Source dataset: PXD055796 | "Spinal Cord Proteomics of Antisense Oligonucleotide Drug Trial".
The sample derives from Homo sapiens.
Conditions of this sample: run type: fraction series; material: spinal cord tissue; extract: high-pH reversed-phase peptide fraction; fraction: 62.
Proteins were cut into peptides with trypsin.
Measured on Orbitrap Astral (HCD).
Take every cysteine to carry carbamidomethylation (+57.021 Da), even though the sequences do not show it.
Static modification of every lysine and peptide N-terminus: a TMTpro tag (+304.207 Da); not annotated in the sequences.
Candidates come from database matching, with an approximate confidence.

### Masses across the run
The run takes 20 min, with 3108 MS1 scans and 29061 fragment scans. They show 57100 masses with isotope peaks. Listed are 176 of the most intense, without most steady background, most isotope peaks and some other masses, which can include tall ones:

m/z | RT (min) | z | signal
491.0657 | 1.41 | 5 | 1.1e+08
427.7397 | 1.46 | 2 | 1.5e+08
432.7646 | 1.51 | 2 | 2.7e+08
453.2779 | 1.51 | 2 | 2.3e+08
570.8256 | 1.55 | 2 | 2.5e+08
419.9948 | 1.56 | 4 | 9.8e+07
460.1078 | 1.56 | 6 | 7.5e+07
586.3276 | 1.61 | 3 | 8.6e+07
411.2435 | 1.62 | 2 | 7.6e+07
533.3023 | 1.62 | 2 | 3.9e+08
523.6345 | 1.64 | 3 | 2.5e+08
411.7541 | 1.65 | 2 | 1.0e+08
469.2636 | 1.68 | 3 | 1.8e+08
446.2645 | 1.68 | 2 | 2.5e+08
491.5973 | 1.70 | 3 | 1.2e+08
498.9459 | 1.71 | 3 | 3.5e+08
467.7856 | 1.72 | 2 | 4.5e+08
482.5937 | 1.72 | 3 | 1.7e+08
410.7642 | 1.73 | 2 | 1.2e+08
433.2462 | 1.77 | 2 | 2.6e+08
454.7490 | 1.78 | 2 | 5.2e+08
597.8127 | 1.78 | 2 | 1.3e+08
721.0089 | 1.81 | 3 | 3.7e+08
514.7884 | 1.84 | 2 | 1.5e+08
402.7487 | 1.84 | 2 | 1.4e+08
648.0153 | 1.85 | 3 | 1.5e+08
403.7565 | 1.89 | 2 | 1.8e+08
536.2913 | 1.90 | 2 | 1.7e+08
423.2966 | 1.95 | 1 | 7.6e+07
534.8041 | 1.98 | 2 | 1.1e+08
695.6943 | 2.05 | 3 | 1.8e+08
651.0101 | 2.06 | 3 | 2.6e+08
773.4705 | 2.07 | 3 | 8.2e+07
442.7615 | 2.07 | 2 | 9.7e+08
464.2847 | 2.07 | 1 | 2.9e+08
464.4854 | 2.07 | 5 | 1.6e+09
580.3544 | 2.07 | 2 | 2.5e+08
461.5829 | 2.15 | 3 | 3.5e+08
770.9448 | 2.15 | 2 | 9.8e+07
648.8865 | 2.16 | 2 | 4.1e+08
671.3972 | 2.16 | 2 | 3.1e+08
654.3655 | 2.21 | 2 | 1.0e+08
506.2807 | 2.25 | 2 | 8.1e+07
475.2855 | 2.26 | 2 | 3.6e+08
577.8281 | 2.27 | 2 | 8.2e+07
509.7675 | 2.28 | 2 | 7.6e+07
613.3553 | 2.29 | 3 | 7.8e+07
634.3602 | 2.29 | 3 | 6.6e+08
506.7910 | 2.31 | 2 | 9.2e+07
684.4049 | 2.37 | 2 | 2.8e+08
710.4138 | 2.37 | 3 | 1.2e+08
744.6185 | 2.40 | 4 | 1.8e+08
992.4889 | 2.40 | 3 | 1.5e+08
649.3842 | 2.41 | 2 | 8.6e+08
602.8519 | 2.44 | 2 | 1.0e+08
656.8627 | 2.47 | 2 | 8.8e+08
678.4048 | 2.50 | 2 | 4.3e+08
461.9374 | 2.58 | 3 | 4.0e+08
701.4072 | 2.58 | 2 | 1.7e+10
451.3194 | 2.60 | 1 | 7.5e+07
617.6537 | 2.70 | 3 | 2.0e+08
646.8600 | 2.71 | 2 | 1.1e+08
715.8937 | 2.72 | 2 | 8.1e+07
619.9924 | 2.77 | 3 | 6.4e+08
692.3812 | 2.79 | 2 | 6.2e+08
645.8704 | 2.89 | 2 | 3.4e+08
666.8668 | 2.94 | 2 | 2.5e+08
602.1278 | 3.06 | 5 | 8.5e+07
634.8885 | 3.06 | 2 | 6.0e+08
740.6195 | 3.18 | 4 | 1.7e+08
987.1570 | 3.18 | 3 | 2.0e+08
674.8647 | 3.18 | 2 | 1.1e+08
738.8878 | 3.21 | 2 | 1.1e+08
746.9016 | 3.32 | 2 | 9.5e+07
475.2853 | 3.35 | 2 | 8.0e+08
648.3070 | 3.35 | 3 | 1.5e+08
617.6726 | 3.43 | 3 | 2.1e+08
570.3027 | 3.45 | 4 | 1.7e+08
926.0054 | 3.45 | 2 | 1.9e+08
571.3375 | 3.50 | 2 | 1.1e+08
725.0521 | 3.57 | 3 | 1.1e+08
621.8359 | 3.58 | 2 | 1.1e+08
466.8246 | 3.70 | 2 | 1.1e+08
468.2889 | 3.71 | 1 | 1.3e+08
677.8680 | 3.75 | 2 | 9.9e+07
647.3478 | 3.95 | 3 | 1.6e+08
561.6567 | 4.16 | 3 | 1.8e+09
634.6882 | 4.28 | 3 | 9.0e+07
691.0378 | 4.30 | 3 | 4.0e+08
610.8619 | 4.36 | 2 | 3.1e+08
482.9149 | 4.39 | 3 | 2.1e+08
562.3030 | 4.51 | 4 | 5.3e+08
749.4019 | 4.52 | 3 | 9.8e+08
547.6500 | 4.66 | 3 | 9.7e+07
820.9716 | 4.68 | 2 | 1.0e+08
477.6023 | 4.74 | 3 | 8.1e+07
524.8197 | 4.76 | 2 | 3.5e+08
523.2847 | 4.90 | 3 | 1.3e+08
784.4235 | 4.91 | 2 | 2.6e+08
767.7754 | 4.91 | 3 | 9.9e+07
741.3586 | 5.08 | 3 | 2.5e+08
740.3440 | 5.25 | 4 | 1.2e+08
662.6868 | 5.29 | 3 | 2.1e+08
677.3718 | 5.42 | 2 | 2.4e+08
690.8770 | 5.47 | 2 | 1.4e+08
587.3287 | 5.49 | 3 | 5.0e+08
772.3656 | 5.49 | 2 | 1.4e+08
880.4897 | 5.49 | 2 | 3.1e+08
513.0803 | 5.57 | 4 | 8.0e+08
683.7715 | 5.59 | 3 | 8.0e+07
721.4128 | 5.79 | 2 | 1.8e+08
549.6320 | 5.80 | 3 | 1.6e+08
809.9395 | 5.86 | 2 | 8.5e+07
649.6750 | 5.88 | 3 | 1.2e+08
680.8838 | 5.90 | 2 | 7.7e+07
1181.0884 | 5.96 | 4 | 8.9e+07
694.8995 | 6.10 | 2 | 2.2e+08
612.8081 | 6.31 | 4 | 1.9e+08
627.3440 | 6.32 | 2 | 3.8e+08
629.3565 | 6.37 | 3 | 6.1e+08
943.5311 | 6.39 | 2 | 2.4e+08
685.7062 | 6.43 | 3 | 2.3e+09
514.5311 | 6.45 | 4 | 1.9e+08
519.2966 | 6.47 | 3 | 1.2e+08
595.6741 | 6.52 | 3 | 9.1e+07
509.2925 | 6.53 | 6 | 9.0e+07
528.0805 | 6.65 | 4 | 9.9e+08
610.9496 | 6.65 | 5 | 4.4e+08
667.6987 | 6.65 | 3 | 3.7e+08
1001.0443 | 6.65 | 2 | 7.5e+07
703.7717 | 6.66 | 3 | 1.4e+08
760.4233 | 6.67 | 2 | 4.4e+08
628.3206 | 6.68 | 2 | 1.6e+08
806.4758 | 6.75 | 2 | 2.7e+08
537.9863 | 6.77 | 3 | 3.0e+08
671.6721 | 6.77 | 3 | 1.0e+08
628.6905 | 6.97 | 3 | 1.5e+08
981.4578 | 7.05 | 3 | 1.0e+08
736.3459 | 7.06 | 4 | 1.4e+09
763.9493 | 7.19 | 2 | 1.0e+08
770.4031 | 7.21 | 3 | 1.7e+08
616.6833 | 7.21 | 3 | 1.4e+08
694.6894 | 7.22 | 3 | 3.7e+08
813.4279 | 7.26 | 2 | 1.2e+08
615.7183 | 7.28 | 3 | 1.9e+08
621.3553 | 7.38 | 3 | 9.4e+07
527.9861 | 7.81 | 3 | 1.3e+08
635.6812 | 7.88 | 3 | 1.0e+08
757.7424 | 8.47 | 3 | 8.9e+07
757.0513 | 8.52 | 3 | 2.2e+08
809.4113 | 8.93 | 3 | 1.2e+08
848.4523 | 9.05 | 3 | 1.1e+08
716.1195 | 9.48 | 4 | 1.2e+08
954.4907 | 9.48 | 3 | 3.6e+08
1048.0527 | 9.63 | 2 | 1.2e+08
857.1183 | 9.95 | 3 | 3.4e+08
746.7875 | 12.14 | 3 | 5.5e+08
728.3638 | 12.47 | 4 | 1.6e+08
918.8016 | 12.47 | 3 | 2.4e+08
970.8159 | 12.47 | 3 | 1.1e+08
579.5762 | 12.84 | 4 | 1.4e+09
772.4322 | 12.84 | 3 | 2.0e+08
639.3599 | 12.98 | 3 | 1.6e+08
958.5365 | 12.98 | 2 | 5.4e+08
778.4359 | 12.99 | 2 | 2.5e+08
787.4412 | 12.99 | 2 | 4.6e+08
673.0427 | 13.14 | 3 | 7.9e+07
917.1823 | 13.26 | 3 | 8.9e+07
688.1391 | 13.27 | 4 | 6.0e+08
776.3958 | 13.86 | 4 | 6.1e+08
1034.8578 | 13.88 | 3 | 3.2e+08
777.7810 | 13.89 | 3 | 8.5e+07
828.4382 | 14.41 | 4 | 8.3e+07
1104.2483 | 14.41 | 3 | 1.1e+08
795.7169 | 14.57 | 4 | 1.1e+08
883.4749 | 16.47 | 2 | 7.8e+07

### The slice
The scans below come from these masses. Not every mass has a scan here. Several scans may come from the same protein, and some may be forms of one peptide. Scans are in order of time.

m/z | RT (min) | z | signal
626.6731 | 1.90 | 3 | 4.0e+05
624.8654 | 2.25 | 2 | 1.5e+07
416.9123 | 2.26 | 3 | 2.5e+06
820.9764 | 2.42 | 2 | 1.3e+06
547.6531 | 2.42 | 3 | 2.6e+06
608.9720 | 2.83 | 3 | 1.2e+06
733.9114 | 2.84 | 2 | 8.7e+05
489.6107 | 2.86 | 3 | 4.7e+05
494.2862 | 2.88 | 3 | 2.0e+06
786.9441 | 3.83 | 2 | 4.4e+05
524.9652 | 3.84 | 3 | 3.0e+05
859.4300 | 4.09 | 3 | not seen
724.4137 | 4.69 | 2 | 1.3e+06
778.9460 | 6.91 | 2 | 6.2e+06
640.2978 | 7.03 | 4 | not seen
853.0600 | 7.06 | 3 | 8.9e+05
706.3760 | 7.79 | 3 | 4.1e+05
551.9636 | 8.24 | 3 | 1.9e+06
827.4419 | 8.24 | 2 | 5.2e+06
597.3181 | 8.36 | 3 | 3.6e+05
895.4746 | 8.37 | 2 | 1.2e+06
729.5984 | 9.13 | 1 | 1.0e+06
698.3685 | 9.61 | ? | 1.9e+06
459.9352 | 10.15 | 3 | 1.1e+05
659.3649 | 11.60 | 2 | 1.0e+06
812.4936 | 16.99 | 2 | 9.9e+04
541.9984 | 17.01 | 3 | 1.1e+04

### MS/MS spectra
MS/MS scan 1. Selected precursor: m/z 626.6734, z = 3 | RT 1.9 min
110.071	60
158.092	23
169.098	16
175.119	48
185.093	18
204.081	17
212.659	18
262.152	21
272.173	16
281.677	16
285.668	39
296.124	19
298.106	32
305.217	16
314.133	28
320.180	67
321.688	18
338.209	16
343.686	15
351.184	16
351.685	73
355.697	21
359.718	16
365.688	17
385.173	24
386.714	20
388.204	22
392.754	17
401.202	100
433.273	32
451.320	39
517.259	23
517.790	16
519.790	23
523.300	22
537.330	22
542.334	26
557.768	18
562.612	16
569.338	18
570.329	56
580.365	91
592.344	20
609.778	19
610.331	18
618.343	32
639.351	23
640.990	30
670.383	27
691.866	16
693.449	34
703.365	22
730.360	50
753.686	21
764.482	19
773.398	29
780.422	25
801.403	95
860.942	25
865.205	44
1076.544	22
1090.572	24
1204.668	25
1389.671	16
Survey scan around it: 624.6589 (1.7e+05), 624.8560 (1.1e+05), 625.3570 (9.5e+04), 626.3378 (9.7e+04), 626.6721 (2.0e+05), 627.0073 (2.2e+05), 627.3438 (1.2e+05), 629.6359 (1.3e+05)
Identified fragments:
451.320  y1+
580.365  y2+
693.449  y3+
764.482  y4+
433.273  b2+
570.329  b3+
285.668  b3++
730.360  b4+
365.688  b4++
801.403  b5+
401.202  b5++
557.768  b8++
281.677  y2-H2O++
542.334  a3+
296.124  int(PSE-H2O)
314.133  int(PSE)
385.173  int(APSE)
110.071  H immonium
Interpretation: AGHCAPSEAIEK
Certainty: 0.99

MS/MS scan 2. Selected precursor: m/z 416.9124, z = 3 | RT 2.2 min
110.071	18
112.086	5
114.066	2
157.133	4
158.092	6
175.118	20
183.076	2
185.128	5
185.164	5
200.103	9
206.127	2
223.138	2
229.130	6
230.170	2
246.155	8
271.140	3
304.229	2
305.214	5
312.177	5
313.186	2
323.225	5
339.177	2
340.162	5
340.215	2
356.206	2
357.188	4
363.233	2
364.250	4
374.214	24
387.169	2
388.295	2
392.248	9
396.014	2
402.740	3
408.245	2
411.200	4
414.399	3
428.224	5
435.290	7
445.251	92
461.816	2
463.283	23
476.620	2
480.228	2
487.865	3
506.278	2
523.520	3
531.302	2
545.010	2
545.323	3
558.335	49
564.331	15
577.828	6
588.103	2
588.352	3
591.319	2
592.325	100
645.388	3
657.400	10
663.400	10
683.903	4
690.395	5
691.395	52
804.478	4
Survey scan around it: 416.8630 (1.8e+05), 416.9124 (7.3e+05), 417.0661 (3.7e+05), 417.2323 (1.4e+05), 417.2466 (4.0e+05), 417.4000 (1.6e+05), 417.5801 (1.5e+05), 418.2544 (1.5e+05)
Identified fragments:
175.118  y1+
246.155  y2+
374.214  y3+
445.251  y4+
558.335  y5+
657.400  y6+
392.248  b1+
463.283  b2+
592.325  b3+
691.395  b4+
804.478  b5+
158.092  y1-NH3+
229.130  y2-NH3+
356.206  y3-H2O+
357.188  y3-NH3+
428.224  y4-NH3+
364.250  a1+
435.290  a2+
564.331  a3+
663.400  a4+
157.133  int(IA-CO)
185.128  int(IA)
200.103  int(AQ)
271.140  int(AQA)
313.186  int(IAQ)
112.086  R-NH3 immonium
305.214  tag ion
Interpretation: SAEVIAQAR
Certainty: 0.99

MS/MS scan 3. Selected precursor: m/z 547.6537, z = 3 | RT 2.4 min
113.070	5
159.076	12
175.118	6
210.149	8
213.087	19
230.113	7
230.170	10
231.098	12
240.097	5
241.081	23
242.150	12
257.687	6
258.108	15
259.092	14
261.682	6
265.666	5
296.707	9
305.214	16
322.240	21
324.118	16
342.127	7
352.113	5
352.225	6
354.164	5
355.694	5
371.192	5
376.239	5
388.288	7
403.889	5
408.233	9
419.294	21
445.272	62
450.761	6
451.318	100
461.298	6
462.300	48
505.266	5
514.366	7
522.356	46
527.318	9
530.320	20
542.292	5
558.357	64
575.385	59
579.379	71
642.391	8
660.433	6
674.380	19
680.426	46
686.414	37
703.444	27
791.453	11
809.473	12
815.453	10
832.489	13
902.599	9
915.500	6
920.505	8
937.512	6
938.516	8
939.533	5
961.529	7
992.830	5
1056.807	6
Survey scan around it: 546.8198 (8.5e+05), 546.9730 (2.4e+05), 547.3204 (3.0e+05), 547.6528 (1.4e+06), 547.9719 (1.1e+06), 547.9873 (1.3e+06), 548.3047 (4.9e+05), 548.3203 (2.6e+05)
Identified fragments:
451.318  y1+
579.379  y2+
809.473  y4+
938.516  y5+
703.444  b3+
352.225  b3++
832.489  b4+
791.453  y4-H2O+
920.505  y5-H2O+
686.414  b3-NH3+
815.453  b4-NH3+
408.233  b4-NH3++
305.214  tag ion
Interpretation: LREETEQK
Certainty: 0.85
Alternative assignments: LREEETQK (0.10)
The order of two neighbouring residues is in doubt.

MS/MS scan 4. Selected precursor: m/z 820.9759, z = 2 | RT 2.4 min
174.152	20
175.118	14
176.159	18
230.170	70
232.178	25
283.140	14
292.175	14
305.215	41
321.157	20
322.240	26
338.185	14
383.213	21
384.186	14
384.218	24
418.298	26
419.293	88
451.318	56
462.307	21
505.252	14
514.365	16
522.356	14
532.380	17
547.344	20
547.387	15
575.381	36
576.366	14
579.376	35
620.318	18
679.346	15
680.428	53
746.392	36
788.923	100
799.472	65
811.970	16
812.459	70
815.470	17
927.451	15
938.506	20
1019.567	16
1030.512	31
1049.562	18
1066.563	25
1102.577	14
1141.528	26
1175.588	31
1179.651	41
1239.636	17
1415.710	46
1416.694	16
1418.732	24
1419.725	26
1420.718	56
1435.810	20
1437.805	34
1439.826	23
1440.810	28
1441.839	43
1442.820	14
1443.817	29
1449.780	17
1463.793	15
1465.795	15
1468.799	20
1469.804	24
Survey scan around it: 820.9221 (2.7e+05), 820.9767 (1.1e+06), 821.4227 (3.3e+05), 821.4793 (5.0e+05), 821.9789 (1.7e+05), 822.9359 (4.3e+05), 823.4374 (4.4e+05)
The same neutral mass as scan 3, at another charge and at about the same time. The peaks in common include scan 3's y1+, y2+ and y5+.
Identified fragments:
451.318  y1+
579.376  y2+
938.506  y5+
418.298  b1+
1049.562  y6-H2O+
815.470  b4-NH3+
811.970  p-H2O++
812.459  p-NH3++
305.215  tag ion
Interpretation: LREETEQK
Certainty: 0.80
Alternative assignments: none of these (0.20)

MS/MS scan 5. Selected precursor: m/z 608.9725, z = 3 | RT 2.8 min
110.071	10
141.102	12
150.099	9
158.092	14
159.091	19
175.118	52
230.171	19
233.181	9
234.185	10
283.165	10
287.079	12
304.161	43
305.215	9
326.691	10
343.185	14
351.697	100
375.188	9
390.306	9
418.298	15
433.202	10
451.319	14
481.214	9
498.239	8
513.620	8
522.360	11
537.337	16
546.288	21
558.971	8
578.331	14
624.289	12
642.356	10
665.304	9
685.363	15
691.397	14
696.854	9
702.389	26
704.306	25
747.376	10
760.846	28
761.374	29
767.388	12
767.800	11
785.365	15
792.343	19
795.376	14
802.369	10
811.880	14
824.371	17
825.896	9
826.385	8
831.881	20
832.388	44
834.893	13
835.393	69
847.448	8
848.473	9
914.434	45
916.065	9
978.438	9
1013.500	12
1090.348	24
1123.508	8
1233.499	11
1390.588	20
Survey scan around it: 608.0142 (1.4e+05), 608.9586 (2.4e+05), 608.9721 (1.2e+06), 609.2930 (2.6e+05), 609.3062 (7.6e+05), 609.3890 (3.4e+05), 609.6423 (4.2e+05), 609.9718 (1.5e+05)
Identified fragments:
175.118  y1+
304.161  y2+
433.202  y3+
702.389  y5+
351.697  y5++
624.289  y11++
704.306  y12++
418.298  b1+
578.331  b2+
795.376  b4+
1123.508  b8+
696.854  b10++
761.374  b11++
825.896  b12++
158.092  y1-NH3+
685.363  y5-NH3+
343.185  y5-NH3++
914.434  y8-NH3+
1013.500  y9-NH3+
1390.588  y12-NH3+
390.306  a1+
767.388  a4+
305.215  tag ion
Interpretation: LCGCVGGDLREER
Certainty: 0.99

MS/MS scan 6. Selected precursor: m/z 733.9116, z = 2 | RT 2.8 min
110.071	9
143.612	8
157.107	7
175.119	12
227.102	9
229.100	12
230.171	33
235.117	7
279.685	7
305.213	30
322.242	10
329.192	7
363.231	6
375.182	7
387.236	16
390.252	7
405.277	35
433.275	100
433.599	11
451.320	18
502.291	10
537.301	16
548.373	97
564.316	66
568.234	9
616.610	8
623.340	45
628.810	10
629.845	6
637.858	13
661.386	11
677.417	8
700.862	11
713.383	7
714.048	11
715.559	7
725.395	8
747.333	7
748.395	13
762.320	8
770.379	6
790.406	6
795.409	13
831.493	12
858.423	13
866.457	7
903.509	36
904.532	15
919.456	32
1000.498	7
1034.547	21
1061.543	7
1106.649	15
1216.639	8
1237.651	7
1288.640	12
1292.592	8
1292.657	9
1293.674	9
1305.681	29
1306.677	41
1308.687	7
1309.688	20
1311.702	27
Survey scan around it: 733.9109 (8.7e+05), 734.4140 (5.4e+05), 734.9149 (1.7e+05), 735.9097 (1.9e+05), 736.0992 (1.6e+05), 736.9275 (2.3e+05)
Identified fragments:
451.320  y1+
548.373  y2+
677.417  y3+
903.509  y5+
1034.547  y6+
433.275  b1+
564.316  b2+
790.406  b4+
919.456  b5+
405.277  a1+
725.395  p-NH3++
305.213  tag ion
Interpretation: QMPEEPK
Certainty: 0.98

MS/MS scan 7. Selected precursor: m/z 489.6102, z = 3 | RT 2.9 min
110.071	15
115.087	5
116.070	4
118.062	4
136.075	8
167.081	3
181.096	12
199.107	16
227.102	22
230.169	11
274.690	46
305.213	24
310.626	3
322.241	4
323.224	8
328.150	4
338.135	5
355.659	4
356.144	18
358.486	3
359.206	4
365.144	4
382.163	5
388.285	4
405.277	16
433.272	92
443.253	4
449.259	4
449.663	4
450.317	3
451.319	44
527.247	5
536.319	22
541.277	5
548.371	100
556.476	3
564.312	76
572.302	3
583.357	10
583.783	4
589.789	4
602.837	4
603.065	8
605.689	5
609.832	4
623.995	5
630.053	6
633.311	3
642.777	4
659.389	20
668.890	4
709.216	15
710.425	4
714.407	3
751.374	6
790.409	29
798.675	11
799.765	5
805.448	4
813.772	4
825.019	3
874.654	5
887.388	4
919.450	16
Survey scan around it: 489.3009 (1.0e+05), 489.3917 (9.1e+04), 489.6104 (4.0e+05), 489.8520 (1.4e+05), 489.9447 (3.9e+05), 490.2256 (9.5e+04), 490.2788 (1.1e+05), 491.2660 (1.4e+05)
Same neutral mass as scan 6, in a different charge state and at about the same time. Shared peaks include scan 6's b1+, b2+, b4+, b5+, y1+ and y2+.
Identified fragments:
451.319  y1+
548.371  y2+
274.690  y2++
433.272  b1+
564.312  b2+
790.409  b4+
919.450  b5+
443.253  y5-H2O++
405.277  a1+
536.319  a2+
199.107  int(PE-CO)
227.102  int(PE)
338.135  int(PEE-H2O)
356.144  int(PEE)
305.213  tag ion
Interpretation: QMPEEPK
Certainty: 0.90

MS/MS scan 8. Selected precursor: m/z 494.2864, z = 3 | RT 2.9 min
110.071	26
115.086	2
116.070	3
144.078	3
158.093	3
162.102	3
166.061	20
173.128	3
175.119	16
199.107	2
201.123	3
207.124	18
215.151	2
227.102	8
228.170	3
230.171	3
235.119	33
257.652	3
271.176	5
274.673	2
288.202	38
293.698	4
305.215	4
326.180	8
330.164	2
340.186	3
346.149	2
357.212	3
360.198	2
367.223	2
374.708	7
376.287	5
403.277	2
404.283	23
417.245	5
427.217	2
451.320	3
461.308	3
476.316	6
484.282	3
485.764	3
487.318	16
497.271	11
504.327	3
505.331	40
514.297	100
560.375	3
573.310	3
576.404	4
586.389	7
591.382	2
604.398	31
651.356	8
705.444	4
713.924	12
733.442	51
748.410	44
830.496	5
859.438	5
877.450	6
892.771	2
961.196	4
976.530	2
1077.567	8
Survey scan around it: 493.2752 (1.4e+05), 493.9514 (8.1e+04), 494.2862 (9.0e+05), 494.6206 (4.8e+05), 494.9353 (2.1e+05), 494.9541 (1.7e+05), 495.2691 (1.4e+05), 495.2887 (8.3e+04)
Identified fragments:
175.119  y1+
288.202  y2+
417.245  y3+
514.297  y4+
257.652  y4++
651.356  y5+
326.180  y5++
748.410  y6+
374.708  y6++
877.450  y7+
976.530  y8+
1077.567  y9+
404.283  b1+
505.331  b2+
604.398  b3+
733.442  b4+
830.496  b5+
484.282  b6++
158.093  y1-NH3+
271.176  y2-NH3+
497.271  y4-NH3+
859.438  y7-H2O+
487.318  b2-H2O+
586.389  b3-H2O+
376.287  a1+
576.404  a3+
705.444  a4+
173.128  int(TV-CO)
199.107  int(EP-CO)
201.123  int(TV)
207.124  int(PH-CO)
227.102  int(EP)
235.119  int(PH)
330.164  int(TVE)
340.186  int(PEL)
427.217  int(TVEP)
110.071  H immonium
305.215  tag ion
Interpretation: VTVEPHPELR
Certainty: 0.99

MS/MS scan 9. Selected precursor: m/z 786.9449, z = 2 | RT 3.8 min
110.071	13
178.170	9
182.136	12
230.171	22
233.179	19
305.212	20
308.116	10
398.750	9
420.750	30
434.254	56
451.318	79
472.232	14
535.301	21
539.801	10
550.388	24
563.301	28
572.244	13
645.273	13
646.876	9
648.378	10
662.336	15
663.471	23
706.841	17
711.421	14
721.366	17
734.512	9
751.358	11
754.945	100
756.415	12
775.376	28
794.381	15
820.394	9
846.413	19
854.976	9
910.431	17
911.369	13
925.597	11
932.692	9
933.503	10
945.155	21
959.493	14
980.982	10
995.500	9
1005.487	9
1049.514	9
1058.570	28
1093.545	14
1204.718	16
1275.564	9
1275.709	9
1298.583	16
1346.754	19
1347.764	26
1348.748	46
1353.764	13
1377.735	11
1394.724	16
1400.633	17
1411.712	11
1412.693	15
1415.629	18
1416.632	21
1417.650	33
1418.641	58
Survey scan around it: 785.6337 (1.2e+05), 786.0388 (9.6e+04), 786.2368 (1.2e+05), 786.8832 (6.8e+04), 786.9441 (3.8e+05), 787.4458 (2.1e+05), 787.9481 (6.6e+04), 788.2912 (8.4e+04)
Identified fragments:
451.318  y1+
550.388  y2+
663.471  y3+
734.512  y4+
434.254  b1+
563.301  b2+
910.431  b5+
775.376  b4-CH4SO+
846.413  b5-CH4SO+
959.493  b6-CH4SO+
1005.487  b6-H2O+
1058.570  b7-CH4SO+
535.301  a2+
754.945  p-CH4SO++
305.212  tag ion
Interpretation: EEM(+15.99)EALVK
Certainty: 0.99

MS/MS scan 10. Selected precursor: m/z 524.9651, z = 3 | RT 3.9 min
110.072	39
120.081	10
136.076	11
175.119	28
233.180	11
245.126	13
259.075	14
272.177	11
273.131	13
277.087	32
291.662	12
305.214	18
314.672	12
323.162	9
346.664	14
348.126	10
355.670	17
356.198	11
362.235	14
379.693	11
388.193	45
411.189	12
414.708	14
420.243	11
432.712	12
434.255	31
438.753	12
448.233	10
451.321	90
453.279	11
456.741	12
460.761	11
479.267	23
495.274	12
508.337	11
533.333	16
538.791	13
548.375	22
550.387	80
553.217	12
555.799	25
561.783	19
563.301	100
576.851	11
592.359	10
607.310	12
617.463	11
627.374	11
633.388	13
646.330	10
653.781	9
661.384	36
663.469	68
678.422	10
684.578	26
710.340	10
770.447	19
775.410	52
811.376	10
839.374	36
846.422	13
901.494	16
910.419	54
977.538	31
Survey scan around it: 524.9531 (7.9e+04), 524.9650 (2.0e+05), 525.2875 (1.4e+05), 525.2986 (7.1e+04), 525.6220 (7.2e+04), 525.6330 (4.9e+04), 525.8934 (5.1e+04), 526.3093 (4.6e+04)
Same neutral mass as scan 9, at another charge and at about the same time. The peaks in common include scan 9's b1+, b2+, b5+, y1+, y2+ and y3+.
Identified fragments:
451.321  y1+
550.387  y2+
663.469  y3+
434.255  b1+
563.301  b2+
710.340  b3+
839.374  b4+
910.419  b5+
846.422  b5-CH4SO+
305.214  tag ion
Interpretation: EEM(+15.99)EALVK
Certainty: 0.99

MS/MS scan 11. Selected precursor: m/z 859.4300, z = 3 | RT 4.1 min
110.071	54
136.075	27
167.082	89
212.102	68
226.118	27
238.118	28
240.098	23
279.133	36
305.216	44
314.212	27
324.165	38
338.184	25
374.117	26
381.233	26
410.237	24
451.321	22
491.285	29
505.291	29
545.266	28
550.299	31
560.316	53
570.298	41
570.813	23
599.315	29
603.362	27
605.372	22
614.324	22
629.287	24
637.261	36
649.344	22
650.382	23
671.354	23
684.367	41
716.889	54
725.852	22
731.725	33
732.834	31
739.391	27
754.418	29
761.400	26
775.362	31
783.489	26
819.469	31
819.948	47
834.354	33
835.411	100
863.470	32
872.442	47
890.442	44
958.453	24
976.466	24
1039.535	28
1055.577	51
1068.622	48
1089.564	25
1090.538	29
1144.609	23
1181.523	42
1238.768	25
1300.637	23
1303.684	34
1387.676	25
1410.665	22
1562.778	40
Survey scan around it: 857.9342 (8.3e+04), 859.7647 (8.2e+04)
Identified fragments:
976.466  y10+
1089.564  y11+
1300.637  y13+
1387.676  y14+
835.411  b6+
1090.538  b9+
775.362  y8-NH3+
958.453  y10-H2O+
305.216  tag ion
Interpretation: SSPGDSPSAVSPNLSPSASPTSSR
Certainty: 0.90

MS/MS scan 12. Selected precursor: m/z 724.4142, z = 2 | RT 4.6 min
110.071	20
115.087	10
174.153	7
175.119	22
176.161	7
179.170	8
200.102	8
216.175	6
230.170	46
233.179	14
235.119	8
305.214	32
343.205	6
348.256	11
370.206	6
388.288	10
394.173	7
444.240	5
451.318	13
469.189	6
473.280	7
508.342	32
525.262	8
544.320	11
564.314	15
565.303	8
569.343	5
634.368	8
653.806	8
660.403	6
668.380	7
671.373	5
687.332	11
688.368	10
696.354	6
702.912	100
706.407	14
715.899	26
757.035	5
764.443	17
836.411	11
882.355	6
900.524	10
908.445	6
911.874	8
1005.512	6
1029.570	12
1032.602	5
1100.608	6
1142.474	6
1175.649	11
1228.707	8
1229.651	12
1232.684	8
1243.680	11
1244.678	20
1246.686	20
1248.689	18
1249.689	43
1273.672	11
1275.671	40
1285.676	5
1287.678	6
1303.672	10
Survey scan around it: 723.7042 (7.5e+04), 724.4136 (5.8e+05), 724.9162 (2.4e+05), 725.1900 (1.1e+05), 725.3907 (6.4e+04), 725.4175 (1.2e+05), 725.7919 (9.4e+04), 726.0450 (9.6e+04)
Identified fragments: nothing assigned
Interpretation: not identified

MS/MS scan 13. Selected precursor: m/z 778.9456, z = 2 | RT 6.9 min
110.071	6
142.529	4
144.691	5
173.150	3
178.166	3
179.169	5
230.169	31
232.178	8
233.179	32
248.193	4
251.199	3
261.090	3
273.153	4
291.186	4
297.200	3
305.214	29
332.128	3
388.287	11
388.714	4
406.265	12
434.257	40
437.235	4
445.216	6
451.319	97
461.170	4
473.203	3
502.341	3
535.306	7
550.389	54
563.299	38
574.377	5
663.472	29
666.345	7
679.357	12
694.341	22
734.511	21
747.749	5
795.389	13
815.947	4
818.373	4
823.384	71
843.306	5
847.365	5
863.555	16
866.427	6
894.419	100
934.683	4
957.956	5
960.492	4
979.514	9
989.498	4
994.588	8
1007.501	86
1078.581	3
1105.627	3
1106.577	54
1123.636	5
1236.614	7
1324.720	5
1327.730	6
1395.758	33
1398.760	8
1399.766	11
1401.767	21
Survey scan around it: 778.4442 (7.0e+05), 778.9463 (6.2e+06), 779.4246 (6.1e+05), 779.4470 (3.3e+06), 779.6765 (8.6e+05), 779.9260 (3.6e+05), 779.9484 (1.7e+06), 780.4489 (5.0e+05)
Compared with scan 10, the neutral mass is about 16.00 Da lighter. The peaks in common include scan 10's b1+, b2+, y1+, y2+ and y3+. Moved by the same mass: that scan's b3+ to 694.341, b4+ to 823.384, b5+ to 894.419.
Identified fragments:
451.319  y1+
550.389  y2+
663.472  y3+
734.511  y4+
863.555  y5+
994.588  y6+
1123.636  y7+
434.257  b1+
563.299  b2+
694.341  b3+
823.384  b4+
894.419  b5+
1007.501  b6+
1106.577  b7+
1105.627  y7-H2O+
989.498  b6-H2O+
406.265  a1+
535.306  a2+
666.345  a3+
795.389  a4+
866.427  a5+
979.514  a6+
1078.581  a7+
261.090  int(EM)
332.128  int(MEA)
461.170  int(EMEA)
305.214  tag ion
Interpretation: EEMEALVK
Certainty: 0.99

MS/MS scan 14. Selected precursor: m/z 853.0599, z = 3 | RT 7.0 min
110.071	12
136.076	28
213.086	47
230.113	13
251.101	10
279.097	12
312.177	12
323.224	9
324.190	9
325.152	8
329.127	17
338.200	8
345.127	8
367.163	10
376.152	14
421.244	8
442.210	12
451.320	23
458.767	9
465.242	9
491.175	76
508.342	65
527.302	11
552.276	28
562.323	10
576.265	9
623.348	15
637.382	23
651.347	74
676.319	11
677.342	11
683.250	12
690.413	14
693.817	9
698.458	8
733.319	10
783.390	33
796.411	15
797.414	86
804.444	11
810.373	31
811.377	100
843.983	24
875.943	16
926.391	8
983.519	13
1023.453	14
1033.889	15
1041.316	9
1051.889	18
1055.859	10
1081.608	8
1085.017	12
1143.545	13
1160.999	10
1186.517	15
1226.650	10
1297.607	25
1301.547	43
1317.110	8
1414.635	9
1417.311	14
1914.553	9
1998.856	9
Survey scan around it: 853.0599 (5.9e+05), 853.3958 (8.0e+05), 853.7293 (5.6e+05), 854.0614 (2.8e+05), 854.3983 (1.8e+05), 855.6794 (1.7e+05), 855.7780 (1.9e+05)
Identified fragments:
451.320  y1+
508.342  y2+
637.382  y3+
797.414  y4+
983.519  y6+
1143.545  y7+
465.242  b1+
552.276  b2+
651.347  b3+
811.377  b4+
1023.453  b6+
1186.517  b7+
1301.547  b8+
1414.635  b9+
623.348  a3+
213.086  int(PD)
251.101  int(DY-CO)
279.097  int(DY)
376.152  int(PDY)
491.175  int(PDYD)
136.076  Y immonium
Interpretation: CSVCPDYDLCSVCEGK
Certainty: 0.99

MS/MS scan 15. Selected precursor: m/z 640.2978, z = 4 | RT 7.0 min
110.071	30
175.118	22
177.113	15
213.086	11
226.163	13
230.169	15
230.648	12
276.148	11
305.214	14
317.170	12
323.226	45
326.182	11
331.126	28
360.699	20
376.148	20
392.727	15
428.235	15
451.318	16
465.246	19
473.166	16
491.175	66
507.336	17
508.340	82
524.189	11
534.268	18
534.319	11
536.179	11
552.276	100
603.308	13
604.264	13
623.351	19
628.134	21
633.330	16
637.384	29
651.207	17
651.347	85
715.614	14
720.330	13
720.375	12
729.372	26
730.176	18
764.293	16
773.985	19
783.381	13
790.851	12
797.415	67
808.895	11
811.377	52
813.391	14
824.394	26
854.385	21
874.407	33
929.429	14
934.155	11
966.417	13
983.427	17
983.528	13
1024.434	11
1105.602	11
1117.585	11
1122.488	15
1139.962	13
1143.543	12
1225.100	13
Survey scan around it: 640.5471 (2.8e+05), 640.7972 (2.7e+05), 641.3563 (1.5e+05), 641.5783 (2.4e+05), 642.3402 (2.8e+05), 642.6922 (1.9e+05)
Identified fragments:
451.318  y1+
226.163  y1++
508.340  y2+
637.384  y3+
797.415  y4+
983.528  y6+
1143.543  y7+
465.246  b1+
552.276  b2+
651.347  b3+
811.377  b4+
534.268  b2-H2O+
633.330  b3-H2O+
623.351  a3+
783.381  a4+
376.148  int(PDY)
491.175  int(PDYD)
536.179  int(CPDY)
604.264  int(PDYDL)
764.293  int(PDYDLC)
305.214  tag ion
Interpretation: CSVCPDYDLCSVCEGK isolated at M+1
Certainty: 0.99

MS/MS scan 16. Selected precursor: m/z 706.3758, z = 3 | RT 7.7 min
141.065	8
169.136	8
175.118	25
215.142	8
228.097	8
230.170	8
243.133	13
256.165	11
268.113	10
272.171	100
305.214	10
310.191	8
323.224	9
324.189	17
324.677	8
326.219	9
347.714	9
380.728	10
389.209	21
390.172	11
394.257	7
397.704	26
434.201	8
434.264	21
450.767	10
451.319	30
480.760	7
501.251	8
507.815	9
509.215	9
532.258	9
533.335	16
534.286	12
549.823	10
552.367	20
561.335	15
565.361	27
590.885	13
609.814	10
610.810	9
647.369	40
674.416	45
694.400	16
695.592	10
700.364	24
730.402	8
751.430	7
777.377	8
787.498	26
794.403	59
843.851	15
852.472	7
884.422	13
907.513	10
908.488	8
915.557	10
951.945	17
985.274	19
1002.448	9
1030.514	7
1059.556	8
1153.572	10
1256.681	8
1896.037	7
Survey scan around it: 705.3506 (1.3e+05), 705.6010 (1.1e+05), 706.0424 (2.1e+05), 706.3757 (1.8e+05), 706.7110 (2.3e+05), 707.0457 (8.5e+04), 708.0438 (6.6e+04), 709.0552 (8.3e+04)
Identified fragments:
175.118  y1+
272.171  y2+
1002.448  y9+
561.335  b3+
674.416  b4+
787.498  b5+
915.557  b6+
533.335  a3+
305.214  tag ion
Interpretation: AGQLIQTVSAVDQDDPR
Certainty: 0.90

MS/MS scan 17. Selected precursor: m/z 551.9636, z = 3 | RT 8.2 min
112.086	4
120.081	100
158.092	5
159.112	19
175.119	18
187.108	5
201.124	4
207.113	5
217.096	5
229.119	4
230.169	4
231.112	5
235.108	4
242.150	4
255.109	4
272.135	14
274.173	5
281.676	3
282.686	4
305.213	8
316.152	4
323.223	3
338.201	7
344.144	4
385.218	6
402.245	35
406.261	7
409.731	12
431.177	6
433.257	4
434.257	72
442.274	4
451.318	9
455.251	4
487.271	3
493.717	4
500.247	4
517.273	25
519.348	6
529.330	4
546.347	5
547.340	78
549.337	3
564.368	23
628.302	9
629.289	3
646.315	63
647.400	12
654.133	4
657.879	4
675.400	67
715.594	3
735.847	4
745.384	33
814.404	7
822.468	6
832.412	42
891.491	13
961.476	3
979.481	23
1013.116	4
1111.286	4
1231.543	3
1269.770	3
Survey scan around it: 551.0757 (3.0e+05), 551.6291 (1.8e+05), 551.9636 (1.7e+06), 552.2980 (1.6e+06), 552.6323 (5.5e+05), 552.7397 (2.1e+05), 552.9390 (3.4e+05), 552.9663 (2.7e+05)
Identified fragments:
175.119  y1+
402.245  y3+
517.273  y4+
646.315  y5+
745.384  y6+
832.412  y7+
979.481  y8+
434.257  b1+
547.340  b2+
675.400  b3+
822.468  b4+
158.092  y1-NH3+
272.135  y2-NH3+
385.218  y3-NH3+
500.247  y4-NH3+
628.302  y5-H2O+
629.289  y5-NH3+
814.404  y7-H2O+
961.476  y8-H2O+
529.330  b2-H2O+
891.491  b5-H2O+
406.261  a1+
519.348  a2+
647.400  a3+
159.112  int(SV-CO)
187.108  int(SV)
201.124  int(VE-CO)
207.113  int(FS-CO)
217.096  int(FS-H2O)
229.119  int(VE)
235.108  int(FS)
242.150  int(LQ)
316.152  int(SVE)
344.144  int(VED)
431.177  int(SVED)
112.086  R-NH3 immonium
120.081  F immonium
305.213  tag ion
Interpretation: ELQFSVEDINR
Certainty: 0.99

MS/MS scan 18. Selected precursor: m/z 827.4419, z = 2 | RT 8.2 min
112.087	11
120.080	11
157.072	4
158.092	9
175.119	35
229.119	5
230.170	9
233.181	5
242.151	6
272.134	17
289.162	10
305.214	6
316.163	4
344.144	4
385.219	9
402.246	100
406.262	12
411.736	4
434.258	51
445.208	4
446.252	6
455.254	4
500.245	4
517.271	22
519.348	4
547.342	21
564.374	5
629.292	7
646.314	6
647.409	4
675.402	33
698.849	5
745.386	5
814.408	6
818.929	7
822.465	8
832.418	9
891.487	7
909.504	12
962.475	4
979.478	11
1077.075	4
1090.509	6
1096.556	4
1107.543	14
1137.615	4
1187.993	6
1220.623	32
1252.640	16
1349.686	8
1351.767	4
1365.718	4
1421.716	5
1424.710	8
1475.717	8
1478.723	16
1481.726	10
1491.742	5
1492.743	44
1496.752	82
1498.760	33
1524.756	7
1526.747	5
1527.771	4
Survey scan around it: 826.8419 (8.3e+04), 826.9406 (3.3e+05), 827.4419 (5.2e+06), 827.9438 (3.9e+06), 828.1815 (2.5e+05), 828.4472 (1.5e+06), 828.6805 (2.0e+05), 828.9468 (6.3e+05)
Same neutral mass as scan 17, at another charge and at about the same time. The peaks in common include that scan's b4+, y1+, y3+, y4+, y5+, y6+, y7+ and y8+.
Identified fragments:
175.119  y1+
289.162  y2+
402.246  y3+
517.271  y4+
646.314  y5+
745.386  y6+
832.418  y7+
979.478  y8+
1107.543  y9+
1220.623  y10+
434.258  b1+
547.342  b2+
675.402  b3+
822.465  b4+
909.504  b5+
1137.615  b7+
1252.640  b8+
1365.718  b9+
158.092  y1-NH3+
272.134  y2-NH3+
385.219  y3-NH3+
500.245  y4-NH3+
629.292  y5-NH3+
814.408  y7-H2O+
1090.509  y9-NH3+
891.487  b5-H2O+
406.262  a1+
519.348  a2+
647.409  a3+
818.929  p-NH3++
229.119  int(VE)
242.151  int(LQ)
344.144  int(VED)
112.087  R-NH3 immonium
120.080  F immonium
305.214  tag ion
Interpretation: ELQFSVEDINR
Certainty: 0.99

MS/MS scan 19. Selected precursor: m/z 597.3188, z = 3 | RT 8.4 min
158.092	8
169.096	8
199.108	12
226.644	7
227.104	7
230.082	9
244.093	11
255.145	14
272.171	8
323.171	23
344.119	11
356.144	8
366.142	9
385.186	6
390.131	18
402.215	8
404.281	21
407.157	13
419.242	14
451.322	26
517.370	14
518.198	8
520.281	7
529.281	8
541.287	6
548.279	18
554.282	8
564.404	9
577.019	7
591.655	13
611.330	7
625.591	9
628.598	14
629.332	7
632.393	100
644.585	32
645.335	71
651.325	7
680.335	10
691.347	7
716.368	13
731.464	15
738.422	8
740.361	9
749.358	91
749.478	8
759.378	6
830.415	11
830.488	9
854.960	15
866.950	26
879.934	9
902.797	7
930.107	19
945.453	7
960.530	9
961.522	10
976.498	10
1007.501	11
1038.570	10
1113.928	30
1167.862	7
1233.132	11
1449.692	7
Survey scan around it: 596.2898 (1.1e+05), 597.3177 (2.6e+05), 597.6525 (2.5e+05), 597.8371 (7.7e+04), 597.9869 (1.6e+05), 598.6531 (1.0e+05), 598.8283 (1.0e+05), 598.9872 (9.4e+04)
Identified fragments:
272.171  y2+
419.242  y3+
548.279  y4+
645.335  y5+
323.171  y5++
716.368  y6+
830.415  y7+
945.453  y8+
404.281  b1+
517.370  b2+
632.393  b3+
731.464  b4+
960.530  b6+
158.092  y1-NH3+
255.145  y2-NH3+
402.215  y3-NH3+
344.119  int(NDN)
Interpretation: VLDVNDNAPEFPR
Certainty: 0.99

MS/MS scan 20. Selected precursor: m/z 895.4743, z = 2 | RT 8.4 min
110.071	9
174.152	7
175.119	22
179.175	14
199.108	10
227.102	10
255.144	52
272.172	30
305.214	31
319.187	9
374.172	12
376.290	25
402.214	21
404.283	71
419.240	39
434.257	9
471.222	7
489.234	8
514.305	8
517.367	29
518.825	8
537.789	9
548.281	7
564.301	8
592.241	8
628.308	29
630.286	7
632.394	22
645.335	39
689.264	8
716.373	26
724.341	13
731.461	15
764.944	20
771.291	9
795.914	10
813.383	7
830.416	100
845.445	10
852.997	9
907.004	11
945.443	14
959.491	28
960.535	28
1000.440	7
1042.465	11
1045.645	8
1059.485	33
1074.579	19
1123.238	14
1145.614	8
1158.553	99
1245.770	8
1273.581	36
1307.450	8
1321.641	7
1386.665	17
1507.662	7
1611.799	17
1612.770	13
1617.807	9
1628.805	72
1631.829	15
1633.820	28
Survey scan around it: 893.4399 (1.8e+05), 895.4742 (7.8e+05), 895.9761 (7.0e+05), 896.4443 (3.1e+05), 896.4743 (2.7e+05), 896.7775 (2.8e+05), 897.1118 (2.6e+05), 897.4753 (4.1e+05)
The same neutral mass as scan 19, in a different charge state and at about the same time. Recurring here: that scan's b6+, y2+, y3+, y4+, y5+, y6+, y7+ and y8+.
Identified fragments:
175.119  y1+
272.172  y2+
419.240  y3+
548.281  y4+
645.335  y5+
716.373  y6+
830.416  y7+
945.443  y8+
1059.485  y9+
1158.553  y10+
1273.581  y11+
1386.665  y12+
404.283  b1+
517.367  b2+
632.394  b3+
731.461  b4+
960.535  b6+
1074.579  b7+
1145.614  b8+
255.144  y2-NH3+
402.214  y3-NH3+
628.308  y5-NH3+
813.383  y7-NH3+
1042.465  y9-NH3+
376.290  a1+
199.108  int(PE-CO)
227.102  int(PE)
374.172  int(PEF)
471.222  int(PEFP)
305.214  tag ion
Interpretation: VLDVNDNAPEFPR
Certainty: 0.99

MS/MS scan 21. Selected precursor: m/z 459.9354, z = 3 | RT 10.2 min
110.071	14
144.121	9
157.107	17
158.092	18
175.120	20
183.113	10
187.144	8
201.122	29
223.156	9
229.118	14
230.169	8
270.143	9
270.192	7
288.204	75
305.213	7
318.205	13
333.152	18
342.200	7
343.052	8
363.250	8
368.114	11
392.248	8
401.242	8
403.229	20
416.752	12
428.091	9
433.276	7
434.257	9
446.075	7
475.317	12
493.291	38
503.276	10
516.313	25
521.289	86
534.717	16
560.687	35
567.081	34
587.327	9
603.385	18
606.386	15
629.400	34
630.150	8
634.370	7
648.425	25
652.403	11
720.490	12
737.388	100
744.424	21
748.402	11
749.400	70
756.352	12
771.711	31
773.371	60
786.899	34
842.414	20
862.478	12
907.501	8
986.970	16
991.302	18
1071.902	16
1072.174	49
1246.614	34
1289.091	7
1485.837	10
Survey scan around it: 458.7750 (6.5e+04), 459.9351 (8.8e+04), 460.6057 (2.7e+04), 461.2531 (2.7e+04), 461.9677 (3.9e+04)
Identified fragments:
175.120  y1+
288.204  y2+
403.229  y3+
516.313  y4+
629.400  y5+
744.424  y6+
392.248  b1+
521.289  b2+
634.370  b3+
749.400  b4+
862.478  b5+
157.107  y1-H2O+
158.092  y1-NH3+
270.192  y2-H2O+
503.276  b2-H2O+
493.291  a2+
606.386  a3+
342.200  int(IDL)
305.213  tag ion
Interpretation: SEIDLLDIR
Certainty: 0.99

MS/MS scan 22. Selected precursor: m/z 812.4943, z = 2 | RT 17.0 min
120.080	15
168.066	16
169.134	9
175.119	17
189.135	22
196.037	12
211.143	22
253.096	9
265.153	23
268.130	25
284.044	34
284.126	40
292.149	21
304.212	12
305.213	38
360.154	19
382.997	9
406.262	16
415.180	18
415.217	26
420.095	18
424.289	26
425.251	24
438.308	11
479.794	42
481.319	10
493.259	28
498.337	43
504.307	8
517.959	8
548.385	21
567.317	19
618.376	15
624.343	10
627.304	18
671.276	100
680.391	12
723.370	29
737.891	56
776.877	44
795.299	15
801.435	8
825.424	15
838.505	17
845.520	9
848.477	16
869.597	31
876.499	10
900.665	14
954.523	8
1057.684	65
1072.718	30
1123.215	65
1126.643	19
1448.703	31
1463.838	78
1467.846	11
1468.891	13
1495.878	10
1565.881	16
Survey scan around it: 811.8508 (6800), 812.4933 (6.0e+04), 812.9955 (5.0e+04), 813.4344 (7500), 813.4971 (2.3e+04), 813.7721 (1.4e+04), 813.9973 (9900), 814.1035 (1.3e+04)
Identified fragments:
175.119  y1+
498.337  y4+
845.520  y7+
1057.684  y9+
680.391  b3+
1126.643  b7+
848.477  b5-H2O+
424.289  a1+
120.080  F immonium
305.213  tag ion
Interpretation: FDLVSFIPLLR
Certainty: 0.99

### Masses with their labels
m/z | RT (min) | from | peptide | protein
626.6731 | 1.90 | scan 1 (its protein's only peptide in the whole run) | AGHCAPSEAIEK | PTPA (rests on one peptide)
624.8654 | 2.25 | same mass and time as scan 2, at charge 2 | SAEVIAQAR | DPYSL2
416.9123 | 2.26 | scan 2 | SAEVIAQAR | DPYSL2
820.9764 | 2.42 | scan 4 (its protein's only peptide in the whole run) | LREETEQK (uncertain) | KIF7, if the peptide is right (rests on one peptide)
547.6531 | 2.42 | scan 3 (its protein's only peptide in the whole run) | LREETEQK | KIF7 (rests on one peptide)
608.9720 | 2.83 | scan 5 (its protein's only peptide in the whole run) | LCGCVGGDLREER | ACSF3 (rests on one peptide)
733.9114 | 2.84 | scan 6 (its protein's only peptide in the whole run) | QMPEEPK | SEC23IP (rests on one peptide)
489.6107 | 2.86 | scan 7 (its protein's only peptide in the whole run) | QMPEEPK | SEC23IP (rests on one peptide)
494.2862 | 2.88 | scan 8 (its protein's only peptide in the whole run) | VTVEPHPELR | IBA57 (rests on one peptide)
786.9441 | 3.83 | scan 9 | EEM(+15.99)EALVK | DPYSL2
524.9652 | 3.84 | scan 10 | EEM(+15.99)EALVK | DPYSL2
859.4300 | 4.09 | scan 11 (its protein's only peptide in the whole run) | SSPGDSPSAVSPNLSPSASPTSSR | IRAG1 (rests on one peptide)
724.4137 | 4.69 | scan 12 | no label | -
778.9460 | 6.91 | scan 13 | EEMEALVK | DPYSL2
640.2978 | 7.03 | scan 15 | CSVCPDYDLCSVCEGK isolated at M+1 | SQSTM1
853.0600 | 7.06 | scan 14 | CSVCPDYDLCSVCEGK | SQSTM1
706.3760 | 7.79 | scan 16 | AGQLIQTVSAVDQDDPR | CDH20
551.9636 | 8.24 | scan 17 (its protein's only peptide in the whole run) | ELQFSVEDINR | ANK1 (or a close relative) (rests on one peptide)
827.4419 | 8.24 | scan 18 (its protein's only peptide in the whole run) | ELQFSVEDINR | ANK1 (or a close relative) (rests on one peptide)
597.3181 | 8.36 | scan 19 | VLDVNDNAPEFPR | CDH20
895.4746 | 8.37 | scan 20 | VLDVNDNAPEFPR | CDH20
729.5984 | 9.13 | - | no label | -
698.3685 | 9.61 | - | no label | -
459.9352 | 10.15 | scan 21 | SEIDLLDIR | ANXA3
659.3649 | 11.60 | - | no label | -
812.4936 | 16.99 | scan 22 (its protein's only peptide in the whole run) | FDLVSFIPLLR | VAC14 (rests on one peptide)
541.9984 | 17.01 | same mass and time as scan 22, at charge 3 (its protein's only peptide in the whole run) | FDLVSFIPLLR | VAC14 (rests on one peptide)

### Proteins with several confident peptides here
- Scans 2, 9, 10 and 13: 2 peptides of Dihydropyrimidinase-related protein 2 (DPYSL2, Q16555). These scans cover residues 150-157 and 260-268 of its 572 residues.
- Scans 16, 19 and 20: 2 peptides of Cadherin-20 (CDH20, Q9HBT6). These scans cover residues 484-496 and 508-524 of its 801 residues.